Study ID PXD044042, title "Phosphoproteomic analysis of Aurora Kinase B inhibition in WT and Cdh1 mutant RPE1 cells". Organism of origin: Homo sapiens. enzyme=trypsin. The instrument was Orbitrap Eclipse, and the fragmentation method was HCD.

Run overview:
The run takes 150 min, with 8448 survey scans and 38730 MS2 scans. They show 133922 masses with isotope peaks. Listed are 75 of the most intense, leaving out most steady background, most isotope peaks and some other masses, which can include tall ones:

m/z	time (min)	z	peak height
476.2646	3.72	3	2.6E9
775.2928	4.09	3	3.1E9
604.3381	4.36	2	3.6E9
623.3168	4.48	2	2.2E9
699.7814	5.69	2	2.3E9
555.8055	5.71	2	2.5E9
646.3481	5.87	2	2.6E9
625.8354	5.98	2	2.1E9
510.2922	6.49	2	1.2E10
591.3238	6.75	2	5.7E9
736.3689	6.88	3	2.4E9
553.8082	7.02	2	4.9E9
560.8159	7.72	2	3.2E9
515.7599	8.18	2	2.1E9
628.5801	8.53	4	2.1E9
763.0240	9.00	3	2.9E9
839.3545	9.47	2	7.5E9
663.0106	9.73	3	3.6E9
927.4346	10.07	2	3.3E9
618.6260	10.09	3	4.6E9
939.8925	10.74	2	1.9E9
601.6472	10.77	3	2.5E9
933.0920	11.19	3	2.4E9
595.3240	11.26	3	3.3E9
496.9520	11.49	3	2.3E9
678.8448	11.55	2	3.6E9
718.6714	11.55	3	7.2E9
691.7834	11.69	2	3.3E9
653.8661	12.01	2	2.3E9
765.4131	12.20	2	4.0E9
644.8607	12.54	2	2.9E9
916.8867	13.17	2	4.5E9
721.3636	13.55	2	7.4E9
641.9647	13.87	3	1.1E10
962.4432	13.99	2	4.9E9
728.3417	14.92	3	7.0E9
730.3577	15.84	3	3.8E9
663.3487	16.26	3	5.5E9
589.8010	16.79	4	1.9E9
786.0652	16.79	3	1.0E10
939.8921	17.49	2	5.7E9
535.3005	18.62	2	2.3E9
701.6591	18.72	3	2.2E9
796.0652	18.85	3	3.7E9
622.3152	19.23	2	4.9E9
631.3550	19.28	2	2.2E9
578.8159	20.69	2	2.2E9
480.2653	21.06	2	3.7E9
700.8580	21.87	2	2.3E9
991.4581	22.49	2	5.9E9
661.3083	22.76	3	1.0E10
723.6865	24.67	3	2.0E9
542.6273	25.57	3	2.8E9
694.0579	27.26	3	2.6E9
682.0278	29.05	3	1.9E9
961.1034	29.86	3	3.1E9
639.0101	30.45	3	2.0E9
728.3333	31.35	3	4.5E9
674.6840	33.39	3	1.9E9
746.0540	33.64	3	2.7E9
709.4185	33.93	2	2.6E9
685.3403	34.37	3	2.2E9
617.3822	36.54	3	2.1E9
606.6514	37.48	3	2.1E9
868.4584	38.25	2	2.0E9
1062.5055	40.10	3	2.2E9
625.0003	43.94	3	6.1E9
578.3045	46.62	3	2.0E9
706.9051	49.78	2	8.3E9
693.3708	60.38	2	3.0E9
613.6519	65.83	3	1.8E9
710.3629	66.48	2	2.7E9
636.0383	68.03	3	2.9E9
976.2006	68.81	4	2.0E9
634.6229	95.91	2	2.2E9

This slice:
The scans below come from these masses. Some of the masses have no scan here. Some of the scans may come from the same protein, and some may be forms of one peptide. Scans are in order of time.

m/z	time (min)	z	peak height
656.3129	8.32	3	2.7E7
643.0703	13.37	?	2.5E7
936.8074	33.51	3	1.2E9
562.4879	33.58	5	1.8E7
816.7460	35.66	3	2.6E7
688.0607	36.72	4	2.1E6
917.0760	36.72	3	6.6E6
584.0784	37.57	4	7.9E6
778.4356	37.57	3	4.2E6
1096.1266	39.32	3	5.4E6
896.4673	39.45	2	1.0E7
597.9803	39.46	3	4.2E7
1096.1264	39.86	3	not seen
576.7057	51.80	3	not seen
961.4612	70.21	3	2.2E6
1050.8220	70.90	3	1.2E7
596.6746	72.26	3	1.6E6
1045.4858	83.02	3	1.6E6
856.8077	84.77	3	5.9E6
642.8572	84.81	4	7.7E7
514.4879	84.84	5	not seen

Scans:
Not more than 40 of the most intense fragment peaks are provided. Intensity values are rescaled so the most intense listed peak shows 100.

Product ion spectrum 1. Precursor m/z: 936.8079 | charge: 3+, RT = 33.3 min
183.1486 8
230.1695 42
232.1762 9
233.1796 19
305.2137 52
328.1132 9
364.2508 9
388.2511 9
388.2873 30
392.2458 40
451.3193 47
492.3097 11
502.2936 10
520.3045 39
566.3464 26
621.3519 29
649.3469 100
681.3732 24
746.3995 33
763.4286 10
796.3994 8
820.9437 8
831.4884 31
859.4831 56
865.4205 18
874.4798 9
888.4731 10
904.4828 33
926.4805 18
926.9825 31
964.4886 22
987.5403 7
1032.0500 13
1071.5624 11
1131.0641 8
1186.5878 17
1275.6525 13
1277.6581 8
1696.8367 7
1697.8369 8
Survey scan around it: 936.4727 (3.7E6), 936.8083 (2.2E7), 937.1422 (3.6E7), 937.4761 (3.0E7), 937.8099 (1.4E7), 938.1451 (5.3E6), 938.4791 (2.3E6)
Candidate peptides:
1. (+304.21)-SQEPIPDDQK(+304.21)VS(+79.97)DDDK(+304.21) (confident, 99%)
Protein: Protein LYRIC (MTDH, Q86UE4)
Ions assigned: 451.32 (y1), 566.35 (y2), 681.37 (y3), 796.40 (y4), 392.25 (b1), 520.30 (b2), 649.35 (b3), 746.40 (b4), 859.48 (b5), 1071.56 (b7), 1186.59 (b8), 865.42 (y5-H3PO4), 964.49 (y6-H3PO4), 926.48 (y11-H3PO4²⁺), 502.29 (b2-H2O), 364.25 (a1), 492.31 (a2), 621.35 (a3), 831.49 (a5), 328.11 (internal-PDD), 888.47 (internal-PDDQK(+304.21)), 987.54 (internal-PDDQK(+304.21)V), 305.21 (intact tag), 926.98 (y11-H3PO4²⁺ isotope)

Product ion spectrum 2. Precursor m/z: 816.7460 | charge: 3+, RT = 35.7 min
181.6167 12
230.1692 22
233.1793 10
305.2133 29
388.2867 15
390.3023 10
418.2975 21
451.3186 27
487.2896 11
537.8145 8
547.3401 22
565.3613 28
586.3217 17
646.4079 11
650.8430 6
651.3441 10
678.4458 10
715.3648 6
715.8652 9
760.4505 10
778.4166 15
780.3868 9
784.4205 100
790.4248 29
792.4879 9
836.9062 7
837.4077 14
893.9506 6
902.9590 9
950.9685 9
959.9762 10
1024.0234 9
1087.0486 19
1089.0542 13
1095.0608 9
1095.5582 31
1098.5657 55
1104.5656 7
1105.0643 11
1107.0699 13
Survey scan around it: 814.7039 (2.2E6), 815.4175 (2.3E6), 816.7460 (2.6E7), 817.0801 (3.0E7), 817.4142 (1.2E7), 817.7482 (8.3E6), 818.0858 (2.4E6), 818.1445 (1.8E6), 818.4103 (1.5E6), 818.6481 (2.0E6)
Candidate peptides:
1. (+304.21)-LEVNGRES(+79.97)EEENLNK(+304.21) (confident, 99%)
Protein: Double-stranded RNA-binding protein Staufen homolog 1 (STAU1, O95793)
Ions assigned: 451.32 (y1), 565.36 (y2), 678.45 (y3), 792.49 (y4), 418.30 (b1), 547.34 (b2), 646.41 (b3), 760.45 (b4), 487.29 (b6²⁺), 586.32 (b8-H3PO4²⁺), 650.84 (b9-H3PO4²⁺), 715.36 (b10-H3PO4²⁺), 836.91 (b12-H3PO4²⁺), 390.30 (a1), 305.21 (intact tag), 715.87 (b10-H3PO4²⁺ isotope), 837.41 (b12-H3PO4²⁺ isotope)

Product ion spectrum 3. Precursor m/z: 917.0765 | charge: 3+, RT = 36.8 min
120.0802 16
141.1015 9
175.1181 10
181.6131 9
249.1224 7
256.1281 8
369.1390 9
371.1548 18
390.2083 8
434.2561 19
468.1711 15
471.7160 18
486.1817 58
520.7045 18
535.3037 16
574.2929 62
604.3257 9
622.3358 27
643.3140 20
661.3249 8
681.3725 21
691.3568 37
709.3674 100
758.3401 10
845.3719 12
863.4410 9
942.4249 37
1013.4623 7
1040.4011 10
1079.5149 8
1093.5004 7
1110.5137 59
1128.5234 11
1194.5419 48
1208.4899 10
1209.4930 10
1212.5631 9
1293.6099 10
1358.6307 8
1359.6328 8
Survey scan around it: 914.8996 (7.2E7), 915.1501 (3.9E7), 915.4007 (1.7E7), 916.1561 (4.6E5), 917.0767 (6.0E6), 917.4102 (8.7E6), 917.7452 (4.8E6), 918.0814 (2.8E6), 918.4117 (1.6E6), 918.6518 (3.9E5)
Candidate peptides:
1. (+304.21)-ETSSPGTDDVFTPAPSDS(+79.97)PSSQR (probable, 95%)
2. (+304.21)-ETSSPGTDDVFTPAPS(+79.97)DSPSSQR (unlikely, 5%)
Same sequence; the site is what is uncertain.
Protein: Sodium/hydrogen exchanger 1 (SLC9A1, P19634)
Ions assigned, assuming the first: 175.12 (y1), 390.21 (y3), 574.29 (y5), 1040.40 (y9), 520.70 (y9²⁺), 1208.49 (y11), 434.26 (b1), 535.30 (b2), 622.34 (b3), 709.37 (b4), 863.44 (b6), 1079.51 (b8), 1194.54 (b9), 1293.61 (b10), 643.31 (y6-H3PO4), 758.34 (y7-H3PO4), 845.37 (y8-H3PO4), 942.42 (y9-H3PO4), 471.72 (y9-H3PO4²⁺), 1013.46 (y10-H3PO4), 1110.51 (y11-H3PO4), 1358.63 (y13-H3PO4), 604.33 (b3-H2O), 691.36 (b4-H2O), 681.37 (a4), 249.12 (internal-FT), 256.13 (internal-PGT), 371.15 (internal-PGTD), 486.18 (internal-PGTDD), 120.08 (imm. F), 1209.49 (y11 isotope), 1359.63 (y13-H3PO4 isotope)

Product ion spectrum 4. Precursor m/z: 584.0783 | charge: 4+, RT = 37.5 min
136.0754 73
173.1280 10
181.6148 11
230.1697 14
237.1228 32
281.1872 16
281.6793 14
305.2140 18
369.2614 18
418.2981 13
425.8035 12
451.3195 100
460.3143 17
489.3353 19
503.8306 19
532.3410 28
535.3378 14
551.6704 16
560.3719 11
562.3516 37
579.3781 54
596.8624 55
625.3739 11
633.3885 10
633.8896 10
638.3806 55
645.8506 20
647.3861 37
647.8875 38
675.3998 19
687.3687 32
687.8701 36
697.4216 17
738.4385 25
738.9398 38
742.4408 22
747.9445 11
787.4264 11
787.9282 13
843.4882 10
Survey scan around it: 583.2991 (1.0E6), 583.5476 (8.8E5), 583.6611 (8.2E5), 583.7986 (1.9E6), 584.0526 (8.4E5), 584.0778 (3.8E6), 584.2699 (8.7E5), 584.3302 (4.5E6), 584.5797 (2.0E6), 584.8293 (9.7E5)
Candidate peptides:
1. (+304.21)-K(+304.21)LS(+79.97)SGETVTYQK(+304.21) (probable, 90%)
2. (+304.21)-K(+304.21)LSS(+79.97)GETVTYQK(+304.21) (unlikely, 10%)
Same sequence; the site is what is uncertain.
Protein: Ubiquitin carboxyl-terminal hydrolase 45 (USP45, Q70EL2)
Ions assigned, assuming the first: 451.32 (y1), 579.38 (y2), 742.44 (y3), 843.49 (y4), 369.26 (b1²⁺), 425.80 (b2²⁺), 645.85 (b6²⁺), 562.35 (y2-NH3), 281.68 (y2-NH3²⁺), 460.31 (b3-H3PO4²⁺), 503.83 (b4-H3PO4²⁺), 532.34 (b5-H3PO4²⁺), 596.86 (b6-H3PO4²⁺), 647.39 (b7-H3PO4²⁺), 687.37 (b7-H2O²⁺), 787.43 (b9-H2O²⁺), 136.08 (imm. Y), 305.21 (intact tag), 647.89 (b7-H3PO4²⁺ isotope), 687.87 (b7-H2O²⁺ isotope), 787.93 (b9-H2O²⁺ isotope)

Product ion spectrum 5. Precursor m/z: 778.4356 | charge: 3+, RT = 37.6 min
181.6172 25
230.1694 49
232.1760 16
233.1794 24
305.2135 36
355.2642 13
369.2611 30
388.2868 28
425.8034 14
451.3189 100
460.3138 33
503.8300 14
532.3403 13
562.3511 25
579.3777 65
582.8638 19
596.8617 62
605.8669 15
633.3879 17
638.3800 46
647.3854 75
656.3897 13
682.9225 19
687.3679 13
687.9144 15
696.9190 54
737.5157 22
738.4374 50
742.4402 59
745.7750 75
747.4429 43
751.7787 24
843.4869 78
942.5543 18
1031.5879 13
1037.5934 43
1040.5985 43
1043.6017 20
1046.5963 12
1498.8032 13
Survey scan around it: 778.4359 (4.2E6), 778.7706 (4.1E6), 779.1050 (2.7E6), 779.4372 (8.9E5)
Same neutral mass as scan 4, at another charge and at about the same time. Shared peaks include scan 4's b1²⁺, b2²⁺, y1, y2, y3 and y4.
Candidate peptides:
1. (+304.21)-K(+304.21)LS(+79.97)SGETVTYQK(+304.21) (probable, 90%)
2. (+304.21)-K(+304.21)LSS(+79.97)GETVTYQK(+304.21) (unlikely, 10%)
Same sequence; the site is what is uncertain.
Protein: Ubiquitin carboxyl-terminal hydrolase 45 (USP45, Q70EL2)
Ions assigned, assuming the first: 451.32 (y1), 579.38 (y2), 742.44 (y3), 843.49 (y4), 942.55 (y5), 1043.60 (y6), 737.52 (b1), 369.26 (b1²⁺), 425.80 (b2²⁺), 562.35 (y2-NH3), 1498.80 (y11-H3PO4), 460.31 (b3-H3PO4²⁺), 503.83 (b4-H3PO4²⁺), 532.34 (b5-H3PO4²⁺), 596.86 (b6-H3PO4²⁺), 647.39 (b7-H3PO4²⁺), 687.37 (b7-H2O²⁺), 696.92 (b8-H3PO4²⁺), 747.44 (b9-H3PO4²⁺), 745.78 (prec-H3PO4³⁺), 305.21 (intact tag)

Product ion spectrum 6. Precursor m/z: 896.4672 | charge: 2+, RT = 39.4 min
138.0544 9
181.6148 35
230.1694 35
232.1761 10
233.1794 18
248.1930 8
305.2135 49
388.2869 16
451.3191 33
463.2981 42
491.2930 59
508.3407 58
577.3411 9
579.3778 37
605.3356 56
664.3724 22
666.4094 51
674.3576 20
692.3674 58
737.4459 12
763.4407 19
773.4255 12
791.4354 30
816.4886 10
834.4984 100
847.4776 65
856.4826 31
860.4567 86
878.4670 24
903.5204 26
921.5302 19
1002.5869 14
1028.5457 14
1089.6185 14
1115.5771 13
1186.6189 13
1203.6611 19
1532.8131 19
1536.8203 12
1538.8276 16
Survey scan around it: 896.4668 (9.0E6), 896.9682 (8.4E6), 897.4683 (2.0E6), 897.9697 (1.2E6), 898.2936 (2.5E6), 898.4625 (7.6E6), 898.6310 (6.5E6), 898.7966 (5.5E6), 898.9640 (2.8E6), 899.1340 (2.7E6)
Candidate peptides:
1. (+304.21)-WNSVS(+79.97)PASAGK(+304.21) (confident, 99%)
Protein: Protein LYRIC (MTDH, Q86UE4)
Ions assigned: 451.32 (y1), 508.34 (y2), 579.38 (y3), 666.41 (y4), 737.45 (y5), 834.50 (y6), 491.29 (b1), 605.34 (b2), 692.37 (b3), 791.44 (b4), 816.49 (y6-H2O), 903.52 (y7-H3PO4), 1002.59 (y8-H3PO4), 1089.62 (y9-H3PO4), 1203.66 (y10-H3PO4), 674.36 (b3-H2O), 773.43 (b4-H2O), 860.46 (b5-H3PO4), 1028.55 (b7-H3PO4), 1115.58 (b8-H3PO4), 1186.62 (b9-H3PO4), 463.30 (a1), 577.34 (a2), 664.37 (a3), 763.44 (a4), 847.48 (prec-H3PO4²⁺), 305.21 (intact tag)

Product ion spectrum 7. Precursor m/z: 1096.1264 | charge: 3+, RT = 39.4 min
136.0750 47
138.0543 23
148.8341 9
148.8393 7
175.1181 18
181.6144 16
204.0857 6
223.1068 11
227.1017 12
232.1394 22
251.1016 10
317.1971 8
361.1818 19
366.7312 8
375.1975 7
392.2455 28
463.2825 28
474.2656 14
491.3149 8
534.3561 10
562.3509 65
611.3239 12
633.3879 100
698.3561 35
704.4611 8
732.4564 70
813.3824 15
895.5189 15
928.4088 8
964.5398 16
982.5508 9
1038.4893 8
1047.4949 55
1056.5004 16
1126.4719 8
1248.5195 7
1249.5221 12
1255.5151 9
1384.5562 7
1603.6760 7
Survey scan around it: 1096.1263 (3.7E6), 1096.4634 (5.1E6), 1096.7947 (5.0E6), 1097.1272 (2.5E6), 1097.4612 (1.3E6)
Candidate peptides:
1. (+304.21)-SAVAVYSYSC(+57.02)EGPEEES(+79.97)EDDSHLEGR (confident, 98%)
Protein: Alpha-ketoglutarate-dependent dioxygenase FTO (FTO, Q9C0B1)
Ions assigned: 175.12 (y1), 232.14 (y2), 361.18 (y3), 474.27 (y4), 611.32 (y5), 698.36 (y6), 813.38 (y7), 928.41 (y8), 392.25 (b1), 463.28 (b2), 562.35 (b3), 633.39 (b4), 732.46 (b5), 895.52 (b6), 982.55 (b7), 1126.47 (y10-H3PO4), 1255.52 (y11-H3PO4), 1384.56 (y12-H3PO4), 964.54 (b7-H2O), 534.36 (a3), 704.46 (a5), 223.11 (internal-YS-CO), 227.10 (internal-PE), 251.10 (internal-YS), 136.08 (imm. Y)

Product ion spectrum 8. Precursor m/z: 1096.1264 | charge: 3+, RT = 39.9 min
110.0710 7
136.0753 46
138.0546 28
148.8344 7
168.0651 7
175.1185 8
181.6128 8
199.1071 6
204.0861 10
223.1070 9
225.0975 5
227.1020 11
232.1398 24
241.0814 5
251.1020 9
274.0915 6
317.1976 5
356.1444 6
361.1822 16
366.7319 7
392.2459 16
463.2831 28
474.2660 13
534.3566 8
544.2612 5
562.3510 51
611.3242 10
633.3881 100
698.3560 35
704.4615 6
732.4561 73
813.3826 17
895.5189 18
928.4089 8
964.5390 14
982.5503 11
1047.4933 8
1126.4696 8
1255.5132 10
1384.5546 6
Same precursor as scan 7 and at about the same time. The peaks in common include scan 7's y1, y2, y3, y4, y5, y6, y7 and y8.
Candidate peptides:
1. (+304.21)-SAVAVYSYSC(+57.02)EGPEEES(+79.97)EDDSHLEGR (confident, 98%)
Protein: Alpha-ketoglutarate-dependent dioxygenase FTO (FTO, Q9C0B1)
Ions assigned: 175.12 (y1), 232.14 (y2), 361.18 (y3), 474.27 (y4), 611.32 (y5), 698.36 (y6), 813.38 (y7), 928.41 (y8), 392.25 (b1), 463.28 (b2), 562.35 (b3), 633.39 (b4), 732.46 (b5), 895.52 (b6), 982.55 (b7), 1126.47 (y10-H3PO4), 1255.51 (y11-H3PO4), 1384.55 (y12-H3PO4), 964.54 (b7-H2O), 534.36 (a3), 704.46 (a5), 199.11 (internal-PE-CO), 223.11 (internal-YS-CO), 225.10 (internal-SH), 227.10 (internal-PE), 251.10 (internal-YS), 356.14 (internal-PEE), 110.07 (imm. H), 136.08 (imm. Y)

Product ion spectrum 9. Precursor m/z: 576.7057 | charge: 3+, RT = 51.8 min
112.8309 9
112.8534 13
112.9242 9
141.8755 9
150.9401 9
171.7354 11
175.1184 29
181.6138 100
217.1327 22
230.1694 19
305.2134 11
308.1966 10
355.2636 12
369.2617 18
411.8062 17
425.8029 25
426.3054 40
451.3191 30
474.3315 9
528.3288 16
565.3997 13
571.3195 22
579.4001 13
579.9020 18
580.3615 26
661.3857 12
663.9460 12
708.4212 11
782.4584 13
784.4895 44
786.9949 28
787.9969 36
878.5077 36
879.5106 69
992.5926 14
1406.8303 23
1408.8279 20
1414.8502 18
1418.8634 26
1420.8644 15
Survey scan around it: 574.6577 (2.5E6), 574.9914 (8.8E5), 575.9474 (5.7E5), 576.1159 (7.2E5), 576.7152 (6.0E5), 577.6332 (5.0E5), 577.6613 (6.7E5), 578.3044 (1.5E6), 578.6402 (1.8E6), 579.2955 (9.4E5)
Candidate peptides:
1. (+304.21)-K(+304.21)LPPLPAVER (confident, 99%)
Protein: Double-stranded RNA-binding protein Staufen homolog 1 (STAU1, O95793)
Ions assigned: 175.12 (y1), 571.32 (y5), 878.51 (y8), 369.26 (b1²⁺), 425.80 (b2²⁺), 474.33 (b3²⁺), 579.40 (b5²⁺), 305.21 (intact tag)

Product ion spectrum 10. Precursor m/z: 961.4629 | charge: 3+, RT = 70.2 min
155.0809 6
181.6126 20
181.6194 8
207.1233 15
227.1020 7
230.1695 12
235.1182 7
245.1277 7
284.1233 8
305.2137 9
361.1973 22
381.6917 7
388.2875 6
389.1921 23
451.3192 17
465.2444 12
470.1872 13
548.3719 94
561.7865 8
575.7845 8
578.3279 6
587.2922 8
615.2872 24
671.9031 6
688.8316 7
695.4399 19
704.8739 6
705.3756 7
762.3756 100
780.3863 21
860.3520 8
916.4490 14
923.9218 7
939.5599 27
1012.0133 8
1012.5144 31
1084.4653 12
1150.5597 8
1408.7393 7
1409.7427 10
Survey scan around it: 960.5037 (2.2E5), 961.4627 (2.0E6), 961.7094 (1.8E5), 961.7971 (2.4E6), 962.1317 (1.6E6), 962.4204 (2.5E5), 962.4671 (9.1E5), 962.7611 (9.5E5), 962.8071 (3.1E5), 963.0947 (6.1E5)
Candidate peptides:
1. (+304.21)-C(+57.02)LS(+79.97)DPGPHPEPGEGEPFFPK(+304.21) (confident, 99%)
Protein: Sodium/hydrogen exchanger 1 (SLC9A1, P19634)
Ions assigned: 451.32 (y1), 548.37 (y2), 695.44 (y3), 939.56 (y5), 1408.74 (y10), 704.87 (y10²⁺), 1012.01 (y16²⁺), 465.24 (b1), 578.33 (b2), 860.35 (b4), 762.38 (b4-H3PO4), 916.45 (b6-H3PO4), 1150.56 (b8-H3PO4), 575.78 (b8-H3PO4²⁺), 688.83 (b10-H3PO4²⁺), 155.08 (internal-PG), 207.12 (internal-PH-CO), 227.10 (internal-PE), 235.12 (internal-PH), 245.13 (internal-PF), 284.12 (internal-EPG), 389.19 (internal-PGPH), 470.19 (internal-PGEGE), 615.29 (internal-PGPHPE), 305.21 (intact tag), 705.38 (y10²⁺ isotope), 1409.74 (y10 isotope)

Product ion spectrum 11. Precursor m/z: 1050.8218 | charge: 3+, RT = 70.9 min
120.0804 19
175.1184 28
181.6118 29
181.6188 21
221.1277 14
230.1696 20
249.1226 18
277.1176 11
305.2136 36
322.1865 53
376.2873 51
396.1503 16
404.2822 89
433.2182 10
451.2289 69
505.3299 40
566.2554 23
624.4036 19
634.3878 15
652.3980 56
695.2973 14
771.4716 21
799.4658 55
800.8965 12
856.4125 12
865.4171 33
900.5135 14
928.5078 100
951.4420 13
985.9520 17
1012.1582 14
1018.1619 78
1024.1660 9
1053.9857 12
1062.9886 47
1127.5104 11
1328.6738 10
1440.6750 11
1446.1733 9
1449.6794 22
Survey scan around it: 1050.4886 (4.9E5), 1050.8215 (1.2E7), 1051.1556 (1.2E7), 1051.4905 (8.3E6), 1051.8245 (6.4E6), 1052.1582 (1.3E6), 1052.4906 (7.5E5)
Candidate peptides:
1. (+304.21)-VTFFEPGS(+79.97)GDENGTSNK(+304.21)EDEFR (confident, 98%)
Protein: Double-stranded RNA-binding protein Staufen homolog 1 (STAU1, O95793)
Ions assigned: 175.12 (y1), 322.19 (y2), 451.23 (y3), 566.26 (y4), 695.30 (y5), 1328.67 (y8), 800.90 (y11²⁺), 865.42 (y12²⁺), 951.44 (y14²⁺), 404.28 (b1), 505.33 (b2), 652.40 (b3), 799.47 (b4), 928.51 (b5), 433.22 (y3-H2O), 856.41 (y12-H2O²⁺), 985.95 (y15-H3PO4²⁺), 1062.99 (y17-H3PO4²⁺), 1127.51 (y18-H3PO4²⁺), 634.39 (b3-H2O), 376.29 (a1), 624.40 (a3), 771.47 (a4), 900.51 (a5), 1018.16 (prec-H3PO4³⁺), 221.13 (internal-TF-CO), 249.12 (internal-TF), 277.12 (internal-FE), 120.08 (imm. F), 305.21 (intact tag)

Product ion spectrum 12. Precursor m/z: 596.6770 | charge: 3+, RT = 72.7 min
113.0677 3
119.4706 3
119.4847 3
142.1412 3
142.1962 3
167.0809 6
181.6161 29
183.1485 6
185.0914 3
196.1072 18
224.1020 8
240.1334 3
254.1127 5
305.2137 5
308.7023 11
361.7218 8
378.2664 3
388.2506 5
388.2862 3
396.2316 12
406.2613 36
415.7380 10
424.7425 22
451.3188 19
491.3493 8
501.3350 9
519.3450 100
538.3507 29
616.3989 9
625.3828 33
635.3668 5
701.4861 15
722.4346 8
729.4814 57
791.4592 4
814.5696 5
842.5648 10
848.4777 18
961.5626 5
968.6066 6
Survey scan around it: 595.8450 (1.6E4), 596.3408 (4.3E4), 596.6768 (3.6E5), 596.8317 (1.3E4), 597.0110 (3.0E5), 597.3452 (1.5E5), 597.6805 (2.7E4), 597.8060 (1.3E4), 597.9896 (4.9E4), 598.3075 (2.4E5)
Candidate peptides:
1. (+304.21)-TIPIIGS(+79.97)PSSK(+304.21) (confident, 99%)
Protein: Protein FAM13A (FAM13A, O94988)
Ions assigned: 451.32 (y1), 538.35 (y2), 625.38 (y3), 722.43 (y4), 361.72 (y4²⁺), 406.26 (b1), 519.35 (b2), 616.40 (b3), 729.48 (b4), 842.56 (b5), 791.46 (y5-H3PO4), 396.23 (y5-H3PO4²⁺), 848.48 (y6-H3PO4), 424.74 (y6-H3PO4²⁺), 961.56 (y7-H3PO4), 501.34 (b2-H2O), 968.61 (b7-H3PO4), 378.27 (a1), 491.35 (a2), 701.49 (a4), 814.57 (a5), 167.08 (internal-PS-H2O), 185.09 (internal-PS), 305.21 (intact tag)

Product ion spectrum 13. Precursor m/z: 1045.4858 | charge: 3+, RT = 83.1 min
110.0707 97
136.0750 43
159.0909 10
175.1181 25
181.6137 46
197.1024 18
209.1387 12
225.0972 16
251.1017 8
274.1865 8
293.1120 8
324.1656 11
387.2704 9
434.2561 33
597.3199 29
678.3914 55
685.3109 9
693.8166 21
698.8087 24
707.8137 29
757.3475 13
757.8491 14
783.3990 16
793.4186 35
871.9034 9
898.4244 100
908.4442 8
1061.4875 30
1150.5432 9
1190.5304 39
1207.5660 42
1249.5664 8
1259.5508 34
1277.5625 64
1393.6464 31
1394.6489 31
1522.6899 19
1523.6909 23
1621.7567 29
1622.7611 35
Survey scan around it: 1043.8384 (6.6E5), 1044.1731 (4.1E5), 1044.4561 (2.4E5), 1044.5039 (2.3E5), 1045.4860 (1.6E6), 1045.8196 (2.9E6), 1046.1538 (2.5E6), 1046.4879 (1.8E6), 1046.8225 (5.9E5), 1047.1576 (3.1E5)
Candidate peptides:
1. (+304.21)-EYWDYESHVVEWGNQDDYQLVR (confident, 99%)
Protein: Casein kinase II subunit alpha (CSNK2A1, P68400) (or a close relative)
Ions assigned: 175.12 (y1), 274.19 (y2), 387.27 (y3), 678.39 (y5), 793.42 (y6), 908.44 (y7), 1150.54 (y9), 1207.57 (y10), 1393.65 (y11), 1522.69 (y12), 1621.76 (y13), 434.26 (b1), 597.32 (b2), 783.40 (b3), 898.42 (b4), 1061.49 (b5), 1190.53 (b6), 1277.56 (b7), 707.81 (b8²⁺), 757.35 (b9²⁺), 1259.55 (b7-H2O), 698.81 (b8-H2O²⁺), 1249.57 (a7), 197.10 (internal-SH-CO), 225.10 (internal-SH), 293.11 (internal-YE), 324.17 (internal-SHV), 110.07 (imm. H), 136.08 (imm. Y), 159.09 (imm. W), 757.85 (b9²⁺ isotope), 1394.65 (y11 isotope), 1523.69 (y12 isotope), 1622.76 (y13 isotope)

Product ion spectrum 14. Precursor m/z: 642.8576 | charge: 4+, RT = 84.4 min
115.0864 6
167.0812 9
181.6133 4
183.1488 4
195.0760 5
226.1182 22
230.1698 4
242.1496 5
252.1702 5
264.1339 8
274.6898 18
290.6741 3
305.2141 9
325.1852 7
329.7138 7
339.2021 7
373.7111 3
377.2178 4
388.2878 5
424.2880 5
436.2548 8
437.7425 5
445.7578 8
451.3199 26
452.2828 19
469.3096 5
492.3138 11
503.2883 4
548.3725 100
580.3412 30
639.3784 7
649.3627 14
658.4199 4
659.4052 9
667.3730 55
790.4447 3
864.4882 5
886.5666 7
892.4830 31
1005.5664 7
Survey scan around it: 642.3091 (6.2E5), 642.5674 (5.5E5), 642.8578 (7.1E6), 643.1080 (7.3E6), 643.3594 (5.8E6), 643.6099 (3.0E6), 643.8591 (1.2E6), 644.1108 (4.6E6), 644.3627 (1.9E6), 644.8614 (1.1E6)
Candidate peptides:
1. (+304.21)-FQSPQIQATIS(+79.97)PPLQPK(+304.21) (probable, 85%)
2. (+304.21)-FQSPQIQAT(+79.97)ISPPLQPK(+304.21) (unlikely, 10%)
Same sequence; the site is what is uncertain.
Protein: ATP-dependent RNA helicase DHX29 (DHX29, Q7Z478)
Ions assigned, assuming the first: 451.32 (y1), 548.37 (y2), 274.69 (y2²⁺), 886.57 (y5), 492.31 (y6²⁺), 452.28 (b1), 580.34 (b2), 667.37 (b3), 892.48 (b5), 1005.57 (b6), 658.42 (y3-H2O), 659.41 (y3-NH3), 649.36 (b3-H2O), 424.29 (a1), 639.38 (a3), 864.49 (a5), 226.12 (internal-PQ), 242.15 (internal-QI), 339.20 (internal-PQI), 436.25 (internal-PPLQ), 305.21 (intact tag)

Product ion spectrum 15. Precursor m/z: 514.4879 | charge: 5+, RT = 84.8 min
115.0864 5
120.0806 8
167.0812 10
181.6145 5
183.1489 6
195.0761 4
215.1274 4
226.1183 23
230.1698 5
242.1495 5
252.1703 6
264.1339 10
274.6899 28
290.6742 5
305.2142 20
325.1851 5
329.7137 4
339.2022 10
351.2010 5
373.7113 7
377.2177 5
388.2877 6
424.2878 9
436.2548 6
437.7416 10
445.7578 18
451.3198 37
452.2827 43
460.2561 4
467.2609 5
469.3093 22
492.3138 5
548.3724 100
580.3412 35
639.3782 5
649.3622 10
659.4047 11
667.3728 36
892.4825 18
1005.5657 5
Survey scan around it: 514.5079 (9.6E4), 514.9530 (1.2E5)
The same neutral mass as scan 14, in a different charge state and at about the same time. Recurring here: scan 14's b2, b3, b5, b6, y1, y2, y2²⁺ and y6²⁺.
Candidate peptides:
1. (+304.21)-FQSPQIQATIS(+79.97)PPLQPK(+304.21) (likely, 80%)
2. (+304.21)-FQSPQIQAT(+79.97)ISPPLQPK(+304.21) (unlikely, 15%)
Same sequence; the site is what is uncertain.
Protein: ATP-dependent RNA helicase DHX29 (DHX29, Q7Z478)
Ions assigned, assuming the first: 451.32 (y1), 548.37 (y2), 274.69 (y2²⁺), 492.31 (y6²⁺), 452.28 (b1), 580.34 (b2), 667.37 (b3), 892.48 (b5), 1005.57 (b6), 659.40 (y3-NH3), 649.36 (b3-H2O), 424.29 (a1), 639.38 (a3), 226.12 (internal-PQ), 242.15 (internal-QI), 339.20 (internal-PQI), 436.25 (internal-PPLQ), 467.26 (internal-PQIQ), 120.08 (imm. F), 305.21 (intact tag)

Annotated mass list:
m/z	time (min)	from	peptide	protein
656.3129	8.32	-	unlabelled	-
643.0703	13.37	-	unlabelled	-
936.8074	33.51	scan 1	(+304.21)-SQEPIPDDQK(+304.21)VS(+79.97)DDDK(+304.21)	MTDH
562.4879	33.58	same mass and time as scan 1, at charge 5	(+304.21)-SQEPIPDDQK(+304.21)VS(+79.97)DDDK(+304.21)	MTDH
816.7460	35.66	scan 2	(+304.21)-LEVNGRES(+79.97)EEENLNK(+304.21)	STAU1
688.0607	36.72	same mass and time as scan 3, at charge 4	(+304.21)-ETSSPGTDDVFTPAPSDS(+79.97)PSSQR (site uncertain)	SLC9A1
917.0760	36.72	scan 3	(+304.21)-ETSSPGTDDVFTPAPSDS(+79.97)PSSQR (site uncertain)	SLC9A1
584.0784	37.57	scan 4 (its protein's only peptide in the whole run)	(+304.21)-K(+304.21)LS(+79.97)SGETVTYQK(+304.21) (site uncertain)	USP45 (rests on one peptide)
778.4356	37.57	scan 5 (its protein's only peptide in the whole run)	(+304.21)-K(+304.21)LS(+79.97)SGETVTYQK(+304.21) (site uncertain)	USP45 (rests on one peptide)
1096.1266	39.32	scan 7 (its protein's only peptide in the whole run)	(+304.21)-SAVAVYSYSC(+57.02)EGPEEES(+79.97)EDDSHLEGR	FTO (rests on one peptide)
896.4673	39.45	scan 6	(+304.21)-WNSVS(+79.97)PASAGK(+304.21)	MTDH
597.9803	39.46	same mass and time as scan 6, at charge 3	(+304.21)-WNSVS(+79.97)PASAGK(+304.21)	MTDH
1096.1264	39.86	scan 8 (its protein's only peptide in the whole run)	(+304.21)-SAVAVYSYSC(+57.02)EGPEEES(+79.97)EDDSHLEGR	FTO (rests on one peptide)
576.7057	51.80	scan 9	(+304.21)-K(+304.21)LPPLPAVER	STAU1
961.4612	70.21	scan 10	(+304.21)-C(+57.02)LS(+79.97)DPGPHPEPGEGEPFFPK(+304.21)	SLC9A1
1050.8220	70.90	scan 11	(+304.21)-VTFFEPGS(+79.97)GDENGTSNK(+304.21)EDEFR	STAU1
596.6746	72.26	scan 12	(+304.21)-TIPIIGS(+79.97)PSSK(+304.21)	FAM13A
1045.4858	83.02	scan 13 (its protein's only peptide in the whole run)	(+304.21)-EYWDYESHVVEWGNQDDYQLVR	CSNK2A1 (or a close relative) (rests on one peptide)
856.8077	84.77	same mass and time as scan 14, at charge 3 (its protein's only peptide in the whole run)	(+304.21)-FQSPQIQATIS(+79.97)PPLQPK(+304.21) (site uncertain)	DHX29 (rests on one peptide)
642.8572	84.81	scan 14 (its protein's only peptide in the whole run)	(+304.21)-FQSPQIQATIS(+79.97)PPLQPK(+304.21) (site uncertain)	DHX29 (rests on one peptide)
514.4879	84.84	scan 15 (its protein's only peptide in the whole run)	(+304.21)-FQSPQIQATIS(+79.97)PPLQPK(+304.21) (site uncertain)	DHX29 (rests on one peptide)

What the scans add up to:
- Scans 1 and 6: 2 peptides of Protein LYRIC (MTDH, Q86UE4). These scans cover residues 304-314 and 415-430 of its 582 residues.
- Scans 2, 9 and 11: 3 peptides of Double-stranded RNA-binding protein Staufen homolog 1 (STAU1, O95793). These scans cover residues 169-183, 251-260 and 383-404 of its 577 residues.
- Scans 3 and 10: 2 peptides of Sodium/hydrogen exchanger 1 (SLC9A1, P19634). These scans cover residues 768-790 and 794-813 of its 815 residues.